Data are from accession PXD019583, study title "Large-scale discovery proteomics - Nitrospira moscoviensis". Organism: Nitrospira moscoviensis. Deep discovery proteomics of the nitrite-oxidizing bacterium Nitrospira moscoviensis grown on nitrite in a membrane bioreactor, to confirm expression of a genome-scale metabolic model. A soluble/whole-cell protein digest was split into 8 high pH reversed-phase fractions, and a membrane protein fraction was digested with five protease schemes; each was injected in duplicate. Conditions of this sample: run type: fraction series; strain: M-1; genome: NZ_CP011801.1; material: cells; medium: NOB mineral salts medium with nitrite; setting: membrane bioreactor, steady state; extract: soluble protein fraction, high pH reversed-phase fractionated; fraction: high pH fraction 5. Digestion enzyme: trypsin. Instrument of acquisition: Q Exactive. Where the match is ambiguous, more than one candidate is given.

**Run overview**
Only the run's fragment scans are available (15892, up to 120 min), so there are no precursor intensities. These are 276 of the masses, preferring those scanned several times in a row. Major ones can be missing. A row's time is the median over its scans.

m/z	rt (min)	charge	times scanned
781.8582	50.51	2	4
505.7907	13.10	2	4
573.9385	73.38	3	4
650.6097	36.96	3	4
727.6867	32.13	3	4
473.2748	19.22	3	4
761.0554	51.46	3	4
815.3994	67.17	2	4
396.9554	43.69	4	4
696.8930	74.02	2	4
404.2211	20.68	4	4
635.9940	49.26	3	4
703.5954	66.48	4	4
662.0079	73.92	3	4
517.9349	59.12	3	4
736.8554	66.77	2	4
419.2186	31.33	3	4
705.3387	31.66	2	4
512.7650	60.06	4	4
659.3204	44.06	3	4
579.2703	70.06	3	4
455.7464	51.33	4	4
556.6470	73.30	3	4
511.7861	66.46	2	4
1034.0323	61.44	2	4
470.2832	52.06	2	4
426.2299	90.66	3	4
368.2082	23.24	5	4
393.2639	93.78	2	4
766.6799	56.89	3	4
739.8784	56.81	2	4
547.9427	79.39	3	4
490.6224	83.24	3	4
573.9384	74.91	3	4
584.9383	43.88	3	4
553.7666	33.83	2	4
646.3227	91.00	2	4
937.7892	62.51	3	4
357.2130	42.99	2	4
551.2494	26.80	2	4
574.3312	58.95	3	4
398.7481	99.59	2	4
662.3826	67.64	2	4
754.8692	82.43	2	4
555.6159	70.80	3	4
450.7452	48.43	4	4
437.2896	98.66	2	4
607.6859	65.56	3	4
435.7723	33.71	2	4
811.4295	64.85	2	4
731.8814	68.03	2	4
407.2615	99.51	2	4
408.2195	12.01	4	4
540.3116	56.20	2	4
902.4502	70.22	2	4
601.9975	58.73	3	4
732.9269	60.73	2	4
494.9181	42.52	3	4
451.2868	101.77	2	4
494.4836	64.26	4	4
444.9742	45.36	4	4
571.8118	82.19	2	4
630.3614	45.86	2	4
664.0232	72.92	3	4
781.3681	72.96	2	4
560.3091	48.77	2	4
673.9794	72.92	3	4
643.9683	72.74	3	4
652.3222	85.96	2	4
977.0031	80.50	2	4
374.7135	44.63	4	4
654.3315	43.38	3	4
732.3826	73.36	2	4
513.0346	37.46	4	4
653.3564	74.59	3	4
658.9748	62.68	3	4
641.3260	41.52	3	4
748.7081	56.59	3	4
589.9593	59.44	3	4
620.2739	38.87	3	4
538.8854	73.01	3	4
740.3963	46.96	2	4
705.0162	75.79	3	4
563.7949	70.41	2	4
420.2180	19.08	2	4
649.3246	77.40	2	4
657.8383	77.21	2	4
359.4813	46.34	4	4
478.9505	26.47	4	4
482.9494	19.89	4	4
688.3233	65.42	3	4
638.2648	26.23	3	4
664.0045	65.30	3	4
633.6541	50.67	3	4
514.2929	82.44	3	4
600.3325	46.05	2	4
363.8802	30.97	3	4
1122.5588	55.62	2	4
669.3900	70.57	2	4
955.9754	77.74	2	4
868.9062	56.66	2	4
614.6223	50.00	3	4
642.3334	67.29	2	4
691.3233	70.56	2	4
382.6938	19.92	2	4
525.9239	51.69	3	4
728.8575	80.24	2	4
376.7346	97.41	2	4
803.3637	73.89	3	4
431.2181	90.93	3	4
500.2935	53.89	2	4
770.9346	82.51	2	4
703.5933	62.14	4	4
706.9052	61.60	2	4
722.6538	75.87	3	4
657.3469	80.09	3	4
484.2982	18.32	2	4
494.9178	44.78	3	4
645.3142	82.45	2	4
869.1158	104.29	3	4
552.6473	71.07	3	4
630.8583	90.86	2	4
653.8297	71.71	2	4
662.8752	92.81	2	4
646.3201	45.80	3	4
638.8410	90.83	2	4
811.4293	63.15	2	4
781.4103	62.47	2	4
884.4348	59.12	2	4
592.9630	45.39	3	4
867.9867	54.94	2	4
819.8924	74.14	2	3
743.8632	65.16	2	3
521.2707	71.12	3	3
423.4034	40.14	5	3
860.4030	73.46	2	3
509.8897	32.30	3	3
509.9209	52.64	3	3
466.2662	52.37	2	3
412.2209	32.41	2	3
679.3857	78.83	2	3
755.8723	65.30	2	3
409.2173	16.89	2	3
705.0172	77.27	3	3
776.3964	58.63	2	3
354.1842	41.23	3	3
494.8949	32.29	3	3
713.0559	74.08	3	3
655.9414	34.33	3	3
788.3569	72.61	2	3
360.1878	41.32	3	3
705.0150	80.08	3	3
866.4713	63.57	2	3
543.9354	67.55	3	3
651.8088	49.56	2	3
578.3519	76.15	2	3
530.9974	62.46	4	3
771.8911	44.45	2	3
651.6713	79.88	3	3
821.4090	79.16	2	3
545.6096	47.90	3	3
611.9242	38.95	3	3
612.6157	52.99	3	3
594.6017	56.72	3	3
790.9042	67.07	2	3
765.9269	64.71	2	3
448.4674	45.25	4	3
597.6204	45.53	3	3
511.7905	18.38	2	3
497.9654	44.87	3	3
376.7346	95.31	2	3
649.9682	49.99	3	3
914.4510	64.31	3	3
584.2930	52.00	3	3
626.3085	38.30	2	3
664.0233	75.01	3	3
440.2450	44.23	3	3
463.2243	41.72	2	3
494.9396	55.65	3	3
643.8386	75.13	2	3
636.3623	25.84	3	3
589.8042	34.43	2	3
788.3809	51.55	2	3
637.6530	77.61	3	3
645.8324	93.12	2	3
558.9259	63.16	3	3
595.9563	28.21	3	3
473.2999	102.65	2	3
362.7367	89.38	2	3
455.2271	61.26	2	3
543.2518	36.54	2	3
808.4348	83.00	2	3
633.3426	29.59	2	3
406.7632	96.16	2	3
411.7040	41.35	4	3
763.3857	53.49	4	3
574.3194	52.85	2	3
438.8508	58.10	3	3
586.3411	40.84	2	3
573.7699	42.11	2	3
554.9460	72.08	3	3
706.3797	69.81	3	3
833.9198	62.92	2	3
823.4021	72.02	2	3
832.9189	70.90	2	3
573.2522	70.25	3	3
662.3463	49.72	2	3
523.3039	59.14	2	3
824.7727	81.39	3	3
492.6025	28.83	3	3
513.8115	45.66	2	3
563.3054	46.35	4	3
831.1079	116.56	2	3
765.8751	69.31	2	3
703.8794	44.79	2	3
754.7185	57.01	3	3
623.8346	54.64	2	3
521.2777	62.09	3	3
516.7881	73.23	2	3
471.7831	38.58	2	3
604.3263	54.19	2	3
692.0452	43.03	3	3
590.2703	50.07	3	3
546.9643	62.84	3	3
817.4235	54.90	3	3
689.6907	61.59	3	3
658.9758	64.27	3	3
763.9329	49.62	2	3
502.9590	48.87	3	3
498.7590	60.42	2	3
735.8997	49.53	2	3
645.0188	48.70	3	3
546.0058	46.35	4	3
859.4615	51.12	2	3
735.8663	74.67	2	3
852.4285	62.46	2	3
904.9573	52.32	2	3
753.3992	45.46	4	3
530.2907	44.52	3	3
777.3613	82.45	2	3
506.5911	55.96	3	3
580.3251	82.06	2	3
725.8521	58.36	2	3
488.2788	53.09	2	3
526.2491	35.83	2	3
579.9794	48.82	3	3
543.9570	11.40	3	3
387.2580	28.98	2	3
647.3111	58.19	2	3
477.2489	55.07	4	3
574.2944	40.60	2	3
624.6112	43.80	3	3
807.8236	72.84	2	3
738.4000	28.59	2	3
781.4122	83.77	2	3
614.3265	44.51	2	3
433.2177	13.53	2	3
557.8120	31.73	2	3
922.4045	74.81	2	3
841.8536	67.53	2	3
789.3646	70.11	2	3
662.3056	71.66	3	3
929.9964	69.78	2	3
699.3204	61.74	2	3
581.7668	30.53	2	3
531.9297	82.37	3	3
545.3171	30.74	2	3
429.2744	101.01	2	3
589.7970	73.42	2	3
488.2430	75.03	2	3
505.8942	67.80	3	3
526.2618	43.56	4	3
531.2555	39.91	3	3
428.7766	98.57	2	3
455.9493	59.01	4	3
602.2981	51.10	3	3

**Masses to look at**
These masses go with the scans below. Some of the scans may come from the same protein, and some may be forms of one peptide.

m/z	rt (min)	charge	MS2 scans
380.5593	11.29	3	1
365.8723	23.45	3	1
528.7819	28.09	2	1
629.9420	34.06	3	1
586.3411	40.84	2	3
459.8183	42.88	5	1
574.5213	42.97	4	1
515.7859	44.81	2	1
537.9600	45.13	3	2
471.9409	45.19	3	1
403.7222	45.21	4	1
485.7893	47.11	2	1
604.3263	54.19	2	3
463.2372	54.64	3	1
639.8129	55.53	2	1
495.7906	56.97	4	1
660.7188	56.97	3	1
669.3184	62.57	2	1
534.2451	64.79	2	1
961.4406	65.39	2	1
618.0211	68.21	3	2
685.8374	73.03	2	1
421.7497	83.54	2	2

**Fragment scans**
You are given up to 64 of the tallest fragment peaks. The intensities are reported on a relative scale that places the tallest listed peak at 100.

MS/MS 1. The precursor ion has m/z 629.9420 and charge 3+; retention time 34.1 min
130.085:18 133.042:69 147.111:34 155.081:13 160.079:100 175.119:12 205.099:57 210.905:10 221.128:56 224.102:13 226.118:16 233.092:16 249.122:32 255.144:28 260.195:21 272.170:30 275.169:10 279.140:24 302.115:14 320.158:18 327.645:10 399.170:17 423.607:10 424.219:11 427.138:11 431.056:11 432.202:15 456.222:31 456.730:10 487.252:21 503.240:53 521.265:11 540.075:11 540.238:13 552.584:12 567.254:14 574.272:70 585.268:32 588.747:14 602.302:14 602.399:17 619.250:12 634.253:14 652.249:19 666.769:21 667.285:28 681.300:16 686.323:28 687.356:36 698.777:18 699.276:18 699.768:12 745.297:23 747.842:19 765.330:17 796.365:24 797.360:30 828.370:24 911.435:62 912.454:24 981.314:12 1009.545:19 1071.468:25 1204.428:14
Best match: MTPPGM(+15.99)SVC(+57.02)PQC(+57.02)HELK, 90%
Protein: Large ribosomal subunit protein bL32 (rpmF, A0A0K2G7Z2)
Interpreted peaks:
y1-NH3	130.085
C(cam) immonium	133.042
y1	147.111
a2	205.099
b2	233.092
y2	260.195
internal-PGM(+15.99)	302.115
internal-PPGM(+15.99)	399.170
internal-C(+57.02)HE	427.138
y7(2+)	456.222
b6-CH4SO	567.254
internal-PPGM(+15.99)SV	585.268
internal-PQC(+57.02)HE	652.249
y5	686.323
internal-PQC(+57.02)HEL	765.330
y6-H2O	796.365
y6-NH3	797.360
y14(2+)	828.370
y7	911.435
y8	1071.468

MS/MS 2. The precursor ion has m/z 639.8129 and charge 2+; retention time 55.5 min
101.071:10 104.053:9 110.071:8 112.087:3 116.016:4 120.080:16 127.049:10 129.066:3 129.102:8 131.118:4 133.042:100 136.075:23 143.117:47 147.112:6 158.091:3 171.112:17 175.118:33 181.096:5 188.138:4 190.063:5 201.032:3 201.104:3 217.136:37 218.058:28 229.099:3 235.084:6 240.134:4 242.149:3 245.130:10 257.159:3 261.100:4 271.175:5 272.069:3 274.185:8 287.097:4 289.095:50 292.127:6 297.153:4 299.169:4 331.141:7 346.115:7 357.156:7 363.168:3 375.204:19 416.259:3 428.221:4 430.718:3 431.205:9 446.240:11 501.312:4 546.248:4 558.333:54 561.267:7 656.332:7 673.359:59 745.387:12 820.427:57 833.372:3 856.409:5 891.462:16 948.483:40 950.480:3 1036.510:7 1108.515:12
Best match: GLC(+57.02)GAFN(+0.98)GNIVR, 99%
Protein: ATP synthase gamma chain (atpG, A0A0K2G6Y5)
Interpreted peaks:
internal-GA-CO	101.071
R-NH3 immonium	112.087
F immonium	120.080
internal-GA	129.066
C(cam) immonium	133.042
a2	143.117
y1-NH3	158.091
b2	171.112
y1	175.118
internal-C(+57.02)G-CO	190.063
internal-C(+57.02)G	218.058
y2-NH3	257.159
y2	274.185
internal-N(+0.98)GN	287.097
internal-C(+57.02)GA	289.095
b3	331.141
y8(2+)	446.240
y4	501.312
y10-NH3(2+)	546.248
y5	558.333
y6-NH3	656.332
y6	673.359
y7	820.427
y8	891.462
y9	948.483
y10	1108.515

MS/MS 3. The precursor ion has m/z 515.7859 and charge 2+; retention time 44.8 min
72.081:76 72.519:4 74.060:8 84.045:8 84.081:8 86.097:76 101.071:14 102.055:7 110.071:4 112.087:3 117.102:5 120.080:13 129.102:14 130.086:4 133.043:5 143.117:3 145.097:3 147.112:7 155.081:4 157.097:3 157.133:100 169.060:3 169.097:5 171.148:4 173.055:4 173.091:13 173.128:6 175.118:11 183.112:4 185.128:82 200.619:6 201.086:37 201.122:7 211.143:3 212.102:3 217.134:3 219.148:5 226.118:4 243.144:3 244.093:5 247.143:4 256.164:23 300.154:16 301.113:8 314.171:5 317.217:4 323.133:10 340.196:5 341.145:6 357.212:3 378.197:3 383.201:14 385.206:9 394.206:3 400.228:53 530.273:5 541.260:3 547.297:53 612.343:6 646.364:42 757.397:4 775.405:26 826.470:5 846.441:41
Best match: ALAEVFPAGR, 99%
Protein: Putative Sulfite reductase, contains SirA-like domain (NITMOv2_0334, A0A0K2G838)
Interpreted peaks:
V immonium	72.081
E-H2O immonium	84.045
L/I immonium	86.097
E immonium	102.055
R-NH3 immonium	112.087
F immonium	120.080
a2	157.133
internal-PA	169.097
internal-AE-CO	173.091
y1	175.118
b2	185.128
internal-AE	201.086
internal-VF-CO	219.148
internal-PAG	226.118
internal-VF	247.143
b3	256.164
internal-AEV	300.154
internal-LAE	314.171
a4	357.212
y4-NH3	383.201
b4	385.206
y4	400.228
y5-NH3	530.273
y5	547.297
y6	646.364
y7-H2O	757.397
y7	775.405
y8	846.441

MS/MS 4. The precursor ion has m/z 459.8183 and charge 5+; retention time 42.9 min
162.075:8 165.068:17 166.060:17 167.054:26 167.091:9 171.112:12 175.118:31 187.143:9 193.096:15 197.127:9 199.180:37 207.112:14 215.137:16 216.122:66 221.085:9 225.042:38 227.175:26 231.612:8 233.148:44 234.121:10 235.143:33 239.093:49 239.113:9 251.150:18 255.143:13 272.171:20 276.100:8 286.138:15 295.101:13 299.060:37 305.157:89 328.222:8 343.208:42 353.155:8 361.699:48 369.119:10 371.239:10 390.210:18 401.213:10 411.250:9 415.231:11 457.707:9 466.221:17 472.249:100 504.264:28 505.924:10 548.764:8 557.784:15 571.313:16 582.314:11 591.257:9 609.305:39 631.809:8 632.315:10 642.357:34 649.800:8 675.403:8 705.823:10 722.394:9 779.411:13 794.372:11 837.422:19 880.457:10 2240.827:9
Best match: M(+15.99)QGYFHGTGHGVGLDIHEAPR, 99%
Protein: Xaa-Pro aminopeptidase (pepP, A0A0K2GFL6)
Interpreted peaks:
y1	175.118
y2-NH3	255.143
y2	272.171
b2	276.100
internal-GLD	286.138
y5(2+)	305.157
y3	343.208
internal-HGTG	353.155
y6(2+)	361.699
y4	472.249
y9(2+)	504.264
y15(3+)	505.924
y11(2+)	582.314
y5	609.305
y6	722.394
y7	837.422
Probably mixed in: YVSFTHAGLPER [z=3] - y3 401.213, y5 571.313, y6 642.357, y7 779.411, y8 880.457

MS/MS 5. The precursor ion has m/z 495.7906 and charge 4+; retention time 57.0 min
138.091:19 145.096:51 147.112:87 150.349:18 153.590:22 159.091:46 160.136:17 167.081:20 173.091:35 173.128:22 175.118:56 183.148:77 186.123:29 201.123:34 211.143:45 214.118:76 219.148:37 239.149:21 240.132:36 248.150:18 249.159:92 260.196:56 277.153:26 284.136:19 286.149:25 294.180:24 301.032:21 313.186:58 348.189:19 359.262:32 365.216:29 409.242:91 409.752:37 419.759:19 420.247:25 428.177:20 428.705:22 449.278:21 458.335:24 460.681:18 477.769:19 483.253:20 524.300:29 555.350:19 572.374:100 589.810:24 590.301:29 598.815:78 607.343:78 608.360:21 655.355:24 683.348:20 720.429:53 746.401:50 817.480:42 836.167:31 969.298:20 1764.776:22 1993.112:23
Best match: KQGVKEPNTVDIVNVVLK, 90%
Protein: Xaa-Pro aminopeptidase (pepP, A0A0K2GFL6)
Interpreted peaks:
y1	147.112
b2-H2O	239.149
b2-NH3	240.132
y2	260.196
internal-VNV	313.186
y3	359.262
y4	458.335
b9-NH3(2+)	483.253
y5-NH3	555.350
y5	572.374
b11-H2O(2+)	589.810
b11-NH3(2+)	590.301
b11(2+)	598.815
b12(2+)	655.355

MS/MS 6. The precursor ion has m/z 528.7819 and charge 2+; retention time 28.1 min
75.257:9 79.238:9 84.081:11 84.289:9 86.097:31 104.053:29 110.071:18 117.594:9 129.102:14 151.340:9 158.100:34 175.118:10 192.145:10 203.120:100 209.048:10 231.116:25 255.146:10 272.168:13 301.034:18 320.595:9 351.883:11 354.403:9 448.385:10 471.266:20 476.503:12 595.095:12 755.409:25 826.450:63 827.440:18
Best match: MVAGGGLGAAPR, 90%
Protein: Putative Sulfite reductase, contains SirA-like domain (NITMOv2_0334, A0A0K2G838)
Interpreted peaks:
L/I immonium	86.097
M immonium	104.053
y1	175.118
a2	203.120
b2	231.116
y2-NH3	255.146
y2	272.168
y5	471.266
y9	755.409
y10	826.450

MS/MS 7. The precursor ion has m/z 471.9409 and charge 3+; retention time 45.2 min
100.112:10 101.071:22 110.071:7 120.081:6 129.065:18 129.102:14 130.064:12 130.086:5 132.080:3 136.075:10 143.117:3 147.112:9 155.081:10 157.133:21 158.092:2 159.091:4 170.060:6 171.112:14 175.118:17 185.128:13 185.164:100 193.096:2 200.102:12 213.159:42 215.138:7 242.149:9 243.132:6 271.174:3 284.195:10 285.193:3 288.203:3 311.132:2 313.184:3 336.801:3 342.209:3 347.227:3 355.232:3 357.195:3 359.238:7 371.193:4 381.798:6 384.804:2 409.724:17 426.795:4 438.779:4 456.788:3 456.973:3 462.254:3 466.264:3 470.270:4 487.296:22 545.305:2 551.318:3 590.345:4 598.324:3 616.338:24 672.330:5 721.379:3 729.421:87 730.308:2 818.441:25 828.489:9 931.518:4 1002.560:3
Best match: GAAIVALPMKDTVK, 99%
Protein: 2-C-methyl-D-erythritol 4-phosphate cytidylyltransferase (ispD, A0A0K2GGX3)
Interpreted peaks:
a2	101.071
b2	129.065
y1-H2O	129.102
y1-NH3	130.086
y1	147.112
b3	200.102
internal-AIV	284.195
a4	285.193
b4	313.184
y3	347.227
internal-AAIV	355.232
internal-PMK	357.195
y7(2+)	409.724
y4	462.254
y8(2+)	466.264
y10(2+)	551.318
y5	590.345
internal-PMKDTV	672.330
y7	818.441
y8	931.518
y9	1002.560

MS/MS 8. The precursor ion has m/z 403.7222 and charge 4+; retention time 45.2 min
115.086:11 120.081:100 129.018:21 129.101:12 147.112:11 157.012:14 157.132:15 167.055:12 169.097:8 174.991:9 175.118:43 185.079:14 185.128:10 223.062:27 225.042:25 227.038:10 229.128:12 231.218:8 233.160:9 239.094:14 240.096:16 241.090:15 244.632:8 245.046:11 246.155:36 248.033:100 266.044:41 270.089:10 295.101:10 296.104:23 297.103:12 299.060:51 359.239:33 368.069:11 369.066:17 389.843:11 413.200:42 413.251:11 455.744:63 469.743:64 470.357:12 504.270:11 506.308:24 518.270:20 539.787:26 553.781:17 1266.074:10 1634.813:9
Best match: DRRPNEGLPAFIAR, 99%
Protein: Putative Sulfite reductase, contains SirA-like domain (NITMOv2_0334, A0A0K2G838)
Interpreted peaks:
F immonium	120.081
y1	175.118
y2-NH3	229.128
y2	246.155
y3	359.239
b7(2+)	413.200
b8(2+)	469.743
y4	506.308
b9(2+)	518.270
b10(2+)	553.781

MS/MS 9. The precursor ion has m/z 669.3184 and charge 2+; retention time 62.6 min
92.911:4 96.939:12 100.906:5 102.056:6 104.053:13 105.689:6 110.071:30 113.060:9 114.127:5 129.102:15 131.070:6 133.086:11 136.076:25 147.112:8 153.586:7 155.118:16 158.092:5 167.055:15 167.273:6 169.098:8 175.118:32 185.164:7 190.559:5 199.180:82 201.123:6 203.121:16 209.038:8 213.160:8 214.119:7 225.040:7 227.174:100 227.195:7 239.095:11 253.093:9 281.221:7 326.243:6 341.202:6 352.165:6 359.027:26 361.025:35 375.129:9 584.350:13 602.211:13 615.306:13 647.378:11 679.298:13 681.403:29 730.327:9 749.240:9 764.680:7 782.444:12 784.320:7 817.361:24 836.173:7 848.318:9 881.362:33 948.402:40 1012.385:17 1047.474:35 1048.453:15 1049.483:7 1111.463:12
Best match: LLVMSDLEM(+15.99)DR, 45% / other, 55%
Protein: Xaa-Pro aminopeptidase (pepP, A0A0K2GFL6), if the peptide is right
Interpreted peaks:
E immonium	102.056
M immonium	104.053
y1-NH3	158.092
y1	175.118
a2	199.180
b2	227.174
b3	326.243
y5-CH4SO	615.306
y5	679.298
y6-CH4SO	730.327
y7-CH4SO	817.361
y7	881.362
y8-CH4SO	948.402
y9-CH4SO	1047.474
y9	1111.463

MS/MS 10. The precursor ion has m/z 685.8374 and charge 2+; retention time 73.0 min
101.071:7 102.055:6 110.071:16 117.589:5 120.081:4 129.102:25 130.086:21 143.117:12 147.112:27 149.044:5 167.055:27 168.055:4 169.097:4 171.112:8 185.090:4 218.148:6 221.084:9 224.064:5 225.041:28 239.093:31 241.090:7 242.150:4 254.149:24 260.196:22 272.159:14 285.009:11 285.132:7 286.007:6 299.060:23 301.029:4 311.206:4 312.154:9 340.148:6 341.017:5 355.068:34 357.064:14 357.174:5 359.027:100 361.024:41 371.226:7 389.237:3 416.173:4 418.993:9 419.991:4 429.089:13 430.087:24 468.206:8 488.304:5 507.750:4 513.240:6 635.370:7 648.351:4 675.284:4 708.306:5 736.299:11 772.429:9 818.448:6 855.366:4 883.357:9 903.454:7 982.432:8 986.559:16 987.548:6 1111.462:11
Best match: (-17.03)-QDIQMHFVELK, 99%
Protein: Putative Sulfite reductase, contains SirA-like domain (NITMOv2_0334, A0A0K2G838)
Interpreted peaks:
Q immonium	101.071
E immonium	102.055
H immonium	110.071
F immonium	120.081
y1-H2O	129.102
y1-NH3	130.086
y1	147.112
y2	260.196
a3	312.154
b3	340.148
internal-DIQ	357.174
y3-H2O	371.226
y3	389.237
internal-MHF	416.173
b4	468.206
y4	488.304
y8-NH3(2+)	507.750
internal-HFVE	513.240
y5	635.370
a6	708.306
b6	736.299
y6	772.429
b8	982.432

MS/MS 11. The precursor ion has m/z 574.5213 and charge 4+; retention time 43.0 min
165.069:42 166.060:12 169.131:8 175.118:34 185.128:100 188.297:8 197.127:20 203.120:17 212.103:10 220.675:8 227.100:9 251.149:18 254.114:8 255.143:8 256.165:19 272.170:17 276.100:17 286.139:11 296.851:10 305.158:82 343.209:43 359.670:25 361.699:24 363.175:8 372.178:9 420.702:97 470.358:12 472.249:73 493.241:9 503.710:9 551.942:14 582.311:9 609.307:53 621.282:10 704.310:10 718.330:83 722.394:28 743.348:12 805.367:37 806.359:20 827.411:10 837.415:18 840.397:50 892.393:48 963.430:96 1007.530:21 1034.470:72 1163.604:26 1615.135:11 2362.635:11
Same neutral mass as scan 4, in a different charge state and at about the same time. Recurring here: that scan's y3, y4, y5, y5(2+), y6, y6(2+), y7 and y11(2+).
Best match: M(+15.99)QGYFHGTGHGVGLDIHEAPR, 99%
Protein: Xaa-Pro aminopeptidase (pepP, A0A0K2GFL6)
Interpreted peaks:
y1	175.118
b2-CH4SO	212.103
y2-NH3	255.143
y2	272.170
b2	276.100
internal-GLD	286.139
y5(2+)	305.158
y3	343.209
y6(2+)	361.699
y4	472.249
y11(2+)	582.311
y5	609.307
y6	722.394
y7	837.415
y9	1007.530
y11	1163.604

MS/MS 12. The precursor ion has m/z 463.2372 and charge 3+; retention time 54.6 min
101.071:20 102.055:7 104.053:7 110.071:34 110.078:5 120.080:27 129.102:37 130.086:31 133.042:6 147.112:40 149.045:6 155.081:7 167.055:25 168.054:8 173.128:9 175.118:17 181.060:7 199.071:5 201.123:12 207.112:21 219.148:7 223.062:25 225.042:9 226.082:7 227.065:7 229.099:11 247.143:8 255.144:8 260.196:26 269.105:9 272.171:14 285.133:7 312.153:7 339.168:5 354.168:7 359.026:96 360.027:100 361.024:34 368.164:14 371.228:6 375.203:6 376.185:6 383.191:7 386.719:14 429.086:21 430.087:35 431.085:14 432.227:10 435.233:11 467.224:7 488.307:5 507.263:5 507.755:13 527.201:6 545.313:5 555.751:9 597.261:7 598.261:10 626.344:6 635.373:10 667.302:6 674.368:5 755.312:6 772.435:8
Relative to scan 10, the neutral mass is about 17.03 Da heavier. Recurring here: that scan's y1, y2, y4, y5 and y6.
Best match: QDIQMHFVELK, 99%
Protein: Putative Sulfite reductase, contains SirA-like domain (NITMOv2_0334, A0A0K2G838)
Interpreted peaks:
a1	101.071
E immonium	102.055
M immonium	104.053
H immonium	110.071
F immonium	120.080
y1-H2O	129.102
y1-NH3	130.086
y1	147.112
b2-H2O	226.082
b2-NH3	227.065
y2	260.196
b3-H2O	339.168
b6-H2O(2+)	368.164
y3-H2O	371.228
internal-FVE	376.185
y6(2+)	386.719
b4-H2O	467.224
y4	488.307
y8-H2O(2+)	507.263
y8-NH3(2+)	507.755
b9-H2O(2+)	555.751
b5-H2O	598.261
y5	635.373
y6	772.435

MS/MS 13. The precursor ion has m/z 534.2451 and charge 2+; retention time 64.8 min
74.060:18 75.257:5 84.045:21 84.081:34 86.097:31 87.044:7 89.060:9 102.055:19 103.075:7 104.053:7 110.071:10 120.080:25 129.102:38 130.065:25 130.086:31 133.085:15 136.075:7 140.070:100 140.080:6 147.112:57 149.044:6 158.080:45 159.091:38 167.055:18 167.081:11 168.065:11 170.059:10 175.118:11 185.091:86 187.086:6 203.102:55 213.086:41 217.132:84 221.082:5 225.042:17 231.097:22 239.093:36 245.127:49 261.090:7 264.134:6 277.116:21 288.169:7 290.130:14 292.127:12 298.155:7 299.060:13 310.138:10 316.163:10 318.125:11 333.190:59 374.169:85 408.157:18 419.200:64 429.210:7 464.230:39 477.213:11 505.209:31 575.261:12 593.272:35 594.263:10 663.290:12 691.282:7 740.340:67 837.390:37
Best match: ETPFEMWK, 99%
Protein: Putative Sulfite reductase, contains SirA-like domain (NITMOv2_0334, A0A0K2G838)
Interpreted peaks:
T immonium	74.060
E-H2O immonium	84.045
K-NH3 immonium	84.081
a1	102.055
M immonium	104.053
F immonium	120.080
y1-H2O	129.102
y1-NH3	130.086
y1	147.112
W immonium	159.091
a2	203.102
b2-H2O	213.086
b2	231.097
b3-H2O	310.138
y2-NH3	316.163
y2	333.190
internal-PFE	374.169
internal-FEM	408.157
y6(2+)	419.200
y3	464.230
internal-PFEM	505.209
y4-H2O	575.261
y4	593.272
internal-PFEMW	691.282
y5	740.340
y6	837.390

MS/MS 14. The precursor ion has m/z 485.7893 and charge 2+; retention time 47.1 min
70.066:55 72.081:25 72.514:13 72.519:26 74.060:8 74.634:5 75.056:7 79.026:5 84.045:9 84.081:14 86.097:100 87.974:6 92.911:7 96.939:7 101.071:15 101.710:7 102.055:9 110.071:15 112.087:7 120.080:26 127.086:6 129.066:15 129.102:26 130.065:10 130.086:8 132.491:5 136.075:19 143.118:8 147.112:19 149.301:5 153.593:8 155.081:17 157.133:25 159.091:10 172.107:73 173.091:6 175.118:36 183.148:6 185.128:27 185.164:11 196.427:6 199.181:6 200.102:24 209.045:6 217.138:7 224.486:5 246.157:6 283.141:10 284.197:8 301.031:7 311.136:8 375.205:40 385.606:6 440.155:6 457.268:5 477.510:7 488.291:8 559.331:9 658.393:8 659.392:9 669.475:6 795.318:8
Compared with scan 7, this peptide measures about 443.24 Da lighter. The peaks in common include scan 7's b2, b3 and y1. Moved by the same mass: that scan's y7 to 375.205 (y3 here), y8 to 488.291 (y4 here), y9 to 559.331 (y5 here).
Best match: GAAIVALPMK, 99%
Protein: 2-C-methyl-D-erythritol 4-phosphate cytidylyltransferase (ispD, A0A0K2GGX3)
Interpreted peaks:
P immonium	70.066
V immonium	72.081
K-NH3 immonium	84.081
L/I immonium	86.097
a2	101.071
b2	129.066
y1-H2O	129.102
y1-NH3	130.086
y1	147.112
internal-AI-CO	157.133
a3	172.107
internal-AI	185.128
b3	200.102
internal-AIV	284.197
y3	375.205
y4	488.291
y5	559.331
y6	658.393

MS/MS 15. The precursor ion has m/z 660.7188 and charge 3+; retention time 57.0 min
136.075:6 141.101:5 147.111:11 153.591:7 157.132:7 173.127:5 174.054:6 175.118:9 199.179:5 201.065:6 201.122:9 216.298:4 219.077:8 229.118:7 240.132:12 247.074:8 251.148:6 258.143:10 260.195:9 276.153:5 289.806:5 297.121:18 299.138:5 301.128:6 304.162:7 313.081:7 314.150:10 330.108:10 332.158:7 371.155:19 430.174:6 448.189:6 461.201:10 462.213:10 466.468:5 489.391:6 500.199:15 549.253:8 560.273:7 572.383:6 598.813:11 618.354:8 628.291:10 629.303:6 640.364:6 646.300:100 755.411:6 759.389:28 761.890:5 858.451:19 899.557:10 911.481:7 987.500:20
The same neutral mass as scan 5, in a different charge state and at about the same time. Shared peaks include scan 5's b11(2+), y1, y2 and y5.
Best match: KQGVKEPNTVDIVNVVLK, 90%
Protein: Xaa-Pro aminopeptidase (pepP, A0A0K2GFL6)
Interpreted peaks:
y1	147.111
b2-NH3	240.132
y2	260.195
y5	572.383
b11(2+)	598.813
y8	899.557

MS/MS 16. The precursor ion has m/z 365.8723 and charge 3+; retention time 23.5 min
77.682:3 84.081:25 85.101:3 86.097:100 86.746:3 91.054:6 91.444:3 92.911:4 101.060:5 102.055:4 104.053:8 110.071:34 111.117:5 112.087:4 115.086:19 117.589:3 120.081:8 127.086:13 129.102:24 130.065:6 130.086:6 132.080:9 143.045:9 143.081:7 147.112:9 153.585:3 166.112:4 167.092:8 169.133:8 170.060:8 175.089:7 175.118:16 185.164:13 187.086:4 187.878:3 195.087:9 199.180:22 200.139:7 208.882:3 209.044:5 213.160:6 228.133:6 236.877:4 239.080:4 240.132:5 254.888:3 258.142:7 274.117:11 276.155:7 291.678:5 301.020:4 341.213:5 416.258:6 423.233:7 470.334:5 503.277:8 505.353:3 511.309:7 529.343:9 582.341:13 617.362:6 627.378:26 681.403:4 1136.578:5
Best match: DWLVAAHRK, 95%
Protein: 2-C-methyl-D-erythritol 4-phosphate cytidylyltransferase (ispD, A0A0K2GGX3)
Interpreted peaks:
K-NH3 immonium	84.081
L/I immonium	86.097
H immonium	110.071
R-NH3 immonium	112.087
y1-H2O	129.102
y1-NH3	130.086
y1	147.112
a2	274.117
y5(2+)	291.678
y6(2+)	341.213
y4	511.309
y5	582.341
y6	681.403

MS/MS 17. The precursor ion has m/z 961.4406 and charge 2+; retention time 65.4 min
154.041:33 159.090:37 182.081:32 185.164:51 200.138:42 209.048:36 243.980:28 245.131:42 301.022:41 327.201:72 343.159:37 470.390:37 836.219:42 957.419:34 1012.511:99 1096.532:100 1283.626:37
Best match: no confident match

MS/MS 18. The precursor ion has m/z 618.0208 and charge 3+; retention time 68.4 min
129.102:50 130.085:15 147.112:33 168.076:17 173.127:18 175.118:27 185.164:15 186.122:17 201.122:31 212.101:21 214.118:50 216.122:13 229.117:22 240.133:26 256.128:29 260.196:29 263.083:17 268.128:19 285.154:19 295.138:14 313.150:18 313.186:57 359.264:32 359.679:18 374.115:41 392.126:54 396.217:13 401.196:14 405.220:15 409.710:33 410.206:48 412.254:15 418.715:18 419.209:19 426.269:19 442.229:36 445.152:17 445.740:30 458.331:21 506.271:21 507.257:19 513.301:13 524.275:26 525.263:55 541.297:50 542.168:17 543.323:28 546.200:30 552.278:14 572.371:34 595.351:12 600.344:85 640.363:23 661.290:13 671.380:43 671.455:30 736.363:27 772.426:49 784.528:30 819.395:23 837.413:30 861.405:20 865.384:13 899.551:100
Relative to scan 5, the neutral mass is about 128.09 Da lighter. Recurring here: that scan's y1, y2, y3, y4 and y5.
Best match: QGVKEPNTVDIVNVVLK, 99%
Protein: Xaa-Pro aminopeptidase (pepP, A0A0K2GFL6)
Interpreted peaks:
y1-H2O	129.102
y1-NH3	130.085
y1	147.112
b2-H2O	168.076
y2	260.196
b3-NH3	268.128
b3	285.154
internal-PNT-H2O	295.138
internal-PNT	313.150
internal-VNV	313.186
y3	359.264
b4-NH3	396.217
internal-VNVV	412.254
b8-H2O(2+)	418.715
b8-NH3(2+)	419.209
internal-IVNV	426.269
internal-DIVN	442.229
y4	458.331
b5-H2O	524.275
b5-NH3	525.263
y5	572.371
b7-NH3	736.363
y7	784.528
b8-NH3	837.413
y8	899.551

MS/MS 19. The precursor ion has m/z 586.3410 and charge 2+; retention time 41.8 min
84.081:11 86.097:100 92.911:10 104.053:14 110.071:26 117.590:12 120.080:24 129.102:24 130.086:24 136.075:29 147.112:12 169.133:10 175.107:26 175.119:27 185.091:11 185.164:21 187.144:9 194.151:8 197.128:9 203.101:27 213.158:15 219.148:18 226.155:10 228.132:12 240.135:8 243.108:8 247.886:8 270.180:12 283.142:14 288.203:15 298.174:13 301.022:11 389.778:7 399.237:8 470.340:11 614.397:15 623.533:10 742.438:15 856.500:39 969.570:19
Best match: TTINQNLVIR, 99%
Protein: Putative Sulfite reductase, contains SirA-like domain (NITMOv2_0334, A0A0K2G838)
Interpreted peaks:
L/I immonium	86.097
a2	175.107
y1	175.119
b2-H2O	185.091
internal-LV-CO	185.164
b2	203.101
internal-LV	213.158
internal-IN	228.132
internal-NQ	243.108
y2	288.203
b3-H2O	298.174
y5	614.397
y7	856.500
y8	969.570

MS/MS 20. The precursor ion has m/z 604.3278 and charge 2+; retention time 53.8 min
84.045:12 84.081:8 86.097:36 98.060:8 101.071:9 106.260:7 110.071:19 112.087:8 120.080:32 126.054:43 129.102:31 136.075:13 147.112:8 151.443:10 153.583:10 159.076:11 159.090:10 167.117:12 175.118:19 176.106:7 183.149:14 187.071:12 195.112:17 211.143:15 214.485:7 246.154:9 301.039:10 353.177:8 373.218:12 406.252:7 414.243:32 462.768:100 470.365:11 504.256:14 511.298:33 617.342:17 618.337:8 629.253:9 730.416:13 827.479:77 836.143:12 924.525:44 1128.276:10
Best match: DAPPPLIMPTR, 99%
Protein: Putative Sulfite reductase, contains SirA-like domain (NITMOv2_0334, A0A0K2G838)
Interpreted peaks:
L/I immonium	86.097
R-NH3 immonium	112.087
a2	159.076
internal-PP-CO	167.117
y1	175.118
internal-PL-CO	183.149
b2	187.071
internal-PP	195.112
internal-PL	211.143
y3	373.218
y7(2+)	414.243
y8(2+)	462.768
y4	504.256
y9(2+)	511.298
y5	617.342
y7	827.479
y8	924.525

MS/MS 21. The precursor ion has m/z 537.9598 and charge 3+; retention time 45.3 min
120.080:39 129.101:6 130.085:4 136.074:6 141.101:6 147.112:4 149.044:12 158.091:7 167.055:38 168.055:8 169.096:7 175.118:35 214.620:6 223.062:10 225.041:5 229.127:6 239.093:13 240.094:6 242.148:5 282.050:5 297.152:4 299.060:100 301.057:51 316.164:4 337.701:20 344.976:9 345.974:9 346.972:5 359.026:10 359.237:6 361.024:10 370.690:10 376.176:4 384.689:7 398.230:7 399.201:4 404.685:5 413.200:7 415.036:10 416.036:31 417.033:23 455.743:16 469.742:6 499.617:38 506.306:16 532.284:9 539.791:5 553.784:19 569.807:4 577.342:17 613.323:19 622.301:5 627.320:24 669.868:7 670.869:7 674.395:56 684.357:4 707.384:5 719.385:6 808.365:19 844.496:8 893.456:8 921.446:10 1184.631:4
The same neutral mass as scan 8, at another charge and at about the same time. The peaks in common include that scan's b7(2+), b8(2+), b10(2+), y1, y3 and y4.
Best match: DRRPNEGLPAFIAR, 99%
Protein: Putative Sulfite reductase, contains SirA-like domain (NITMOv2_0334, A0A0K2G838)
Interpreted peaks:
F immonium	120.080
y1-NH3	158.091
y1	175.118
b3(2+)	214.620
y2-NH3	229.127
internal-PAF	316.164
y6(2+)	337.701
y3	359.237
b6-NH3(2+)	376.176
b6(2+)	384.689
b7-NH3(2+)	404.685
b7(2+)	413.200
b8(2+)	469.742
y13(3+)	499.617
y4	506.306
precursor-NH3(3+)	532.284
b10(2+)	553.784
y5	577.342
b5-NH3	622.301
b11(2+)	627.320
y12(2+)	670.869
y6	674.395
b13(2+)	719.385
b7-NH3	808.365
y8	844.496
b8-NH3	921.446
y11	1184.631

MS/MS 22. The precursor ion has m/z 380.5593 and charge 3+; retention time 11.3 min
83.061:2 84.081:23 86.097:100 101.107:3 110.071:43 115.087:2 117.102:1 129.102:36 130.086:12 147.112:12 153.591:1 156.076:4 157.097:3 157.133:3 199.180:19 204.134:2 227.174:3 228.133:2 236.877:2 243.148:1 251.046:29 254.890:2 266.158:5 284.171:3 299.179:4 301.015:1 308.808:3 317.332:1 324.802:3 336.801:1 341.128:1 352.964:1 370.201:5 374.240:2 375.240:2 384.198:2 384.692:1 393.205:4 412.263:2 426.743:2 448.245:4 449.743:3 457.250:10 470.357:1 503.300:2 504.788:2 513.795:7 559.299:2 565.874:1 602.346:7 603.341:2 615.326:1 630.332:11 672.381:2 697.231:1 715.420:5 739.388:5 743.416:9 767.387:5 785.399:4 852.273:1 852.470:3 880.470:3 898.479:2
Best match: ILAARPYAHK, 99%
Protein: ATP synthase gamma chain (atpG, A0A0K2G6Y5)
Interpreted peaks:
K-NH3 immonium	84.081
L/I immonium	86.097
K immonium	101.107
H immonium	110.071
y1-H2O	129.102
y1-NH3	130.086
y1	147.112
a2	199.180
b2	227.174
y2-H2O	266.158
y2	284.171
internal-AAR	299.179
internal-LAAR	412.263
y8(2+)	457.250
y9(2+)	513.795
y5	615.326

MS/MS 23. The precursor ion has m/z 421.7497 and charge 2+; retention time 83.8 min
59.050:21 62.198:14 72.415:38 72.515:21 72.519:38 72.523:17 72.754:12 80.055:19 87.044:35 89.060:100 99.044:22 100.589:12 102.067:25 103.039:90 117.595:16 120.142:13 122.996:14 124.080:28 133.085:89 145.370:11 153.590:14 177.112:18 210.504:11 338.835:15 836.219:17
Best match: no reliable match

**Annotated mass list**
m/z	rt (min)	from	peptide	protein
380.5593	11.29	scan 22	ILAARPYAHK	atpG
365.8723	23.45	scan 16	DWLVAAHRK	ispD
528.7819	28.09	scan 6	MVAGGGLGAAPR	Putative Sulfite reductase, contains SirA-like domain (A0A0K2G838)
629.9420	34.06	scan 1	MTPPGM(+15.99)SVC(+57.02)PQC(+57.02)HELK	rpmF
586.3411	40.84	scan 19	TTINQNLVIR	Putative Sulfite reductase, contains SirA-like domain (A0A0K2G838)
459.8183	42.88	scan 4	M(+15.99)QGYFHGTGHGVGLDIHEAPR	pepP
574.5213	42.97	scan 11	M(+15.99)QGYFHGTGHGVGLDIHEAPR	pepP
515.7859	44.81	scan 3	ALAEVFPAGR	Putative Sulfite reductase, contains SirA-like domain (A0A0K2G838)
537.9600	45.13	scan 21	DRRPNEGLPAFIAR	Putative Sulfite reductase, contains SirA-like domain (A0A0K2G838)
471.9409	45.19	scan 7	GAAIVALPMKDTVK	ispD
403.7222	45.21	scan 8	DRRPNEGLPAFIAR	Putative Sulfite reductase, contains SirA-like domain (A0A0K2G838)
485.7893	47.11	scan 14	GAAIVALPMK	ispD
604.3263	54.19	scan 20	DAPPPLIMPTR	Putative Sulfite reductase, contains SirA-like domain (A0A0K2G838)
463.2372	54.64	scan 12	QDIQMHFVELK	Putative Sulfite reductase, contains SirA-like domain (A0A0K2G838)
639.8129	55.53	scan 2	GLC(+57.02)GAFN(+0.98)GNIVR	atpG
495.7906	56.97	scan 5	KQGVKEPNTVDIVNVVLK	pepP
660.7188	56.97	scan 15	KQGVKEPNTVDIVNVVLK	pepP
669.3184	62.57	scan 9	LLVMSDLEM(+15.99)DR (only a guess)	pepP, if the peptide is right
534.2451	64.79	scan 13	ETPFEMWK	Putative Sulfite reductase, contains SirA-like domain (A0A0K2G838)
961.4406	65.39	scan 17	unlabelled	-
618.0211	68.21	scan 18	QGVKEPNTVDIVNVVLK	pepP
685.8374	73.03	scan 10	(-17.03)-QDIQMHFVELK	Putative Sulfite reductase, contains SirA-like domain (A0A0K2G838)
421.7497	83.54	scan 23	unlabelled	-

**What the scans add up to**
- Scans 2 and 22: 2 peptides of ATP synthase gamma chain (atpG, A0A0K2G6Y5). These scans cover residues 39-48 and 86-97 of its 292 residues.
- Scans 3, 6, 8, 10, 12, 13, 19, 20 and 21: 7 peptides of Putative Sulfite reductase, contains SirA-like domain (NITMOv2_0334, A0A0K2G838). These scans cover residues 100-110, 212-223, 302-312, 331-338, 384-393, 445-454 and 538-551 of its 832 residues.
- Scans 4, 5, 11, 15 and 18: 3 peptides of Xaa-Pro aminopeptidase (pepP, A0A0K2GFL6). These scans cover residues 80-97 and 309-329 of its 383 residues. Scan 9 may belong here too.
- Scans 7, 14 and 16: 3 peptides of 2-C-methyl-D-erythritol 4-phosphate cytidylyltransferase (ispD, A0A0K2GGX3). These scans cover residues 113-126 and 155-163 of its 218 residues.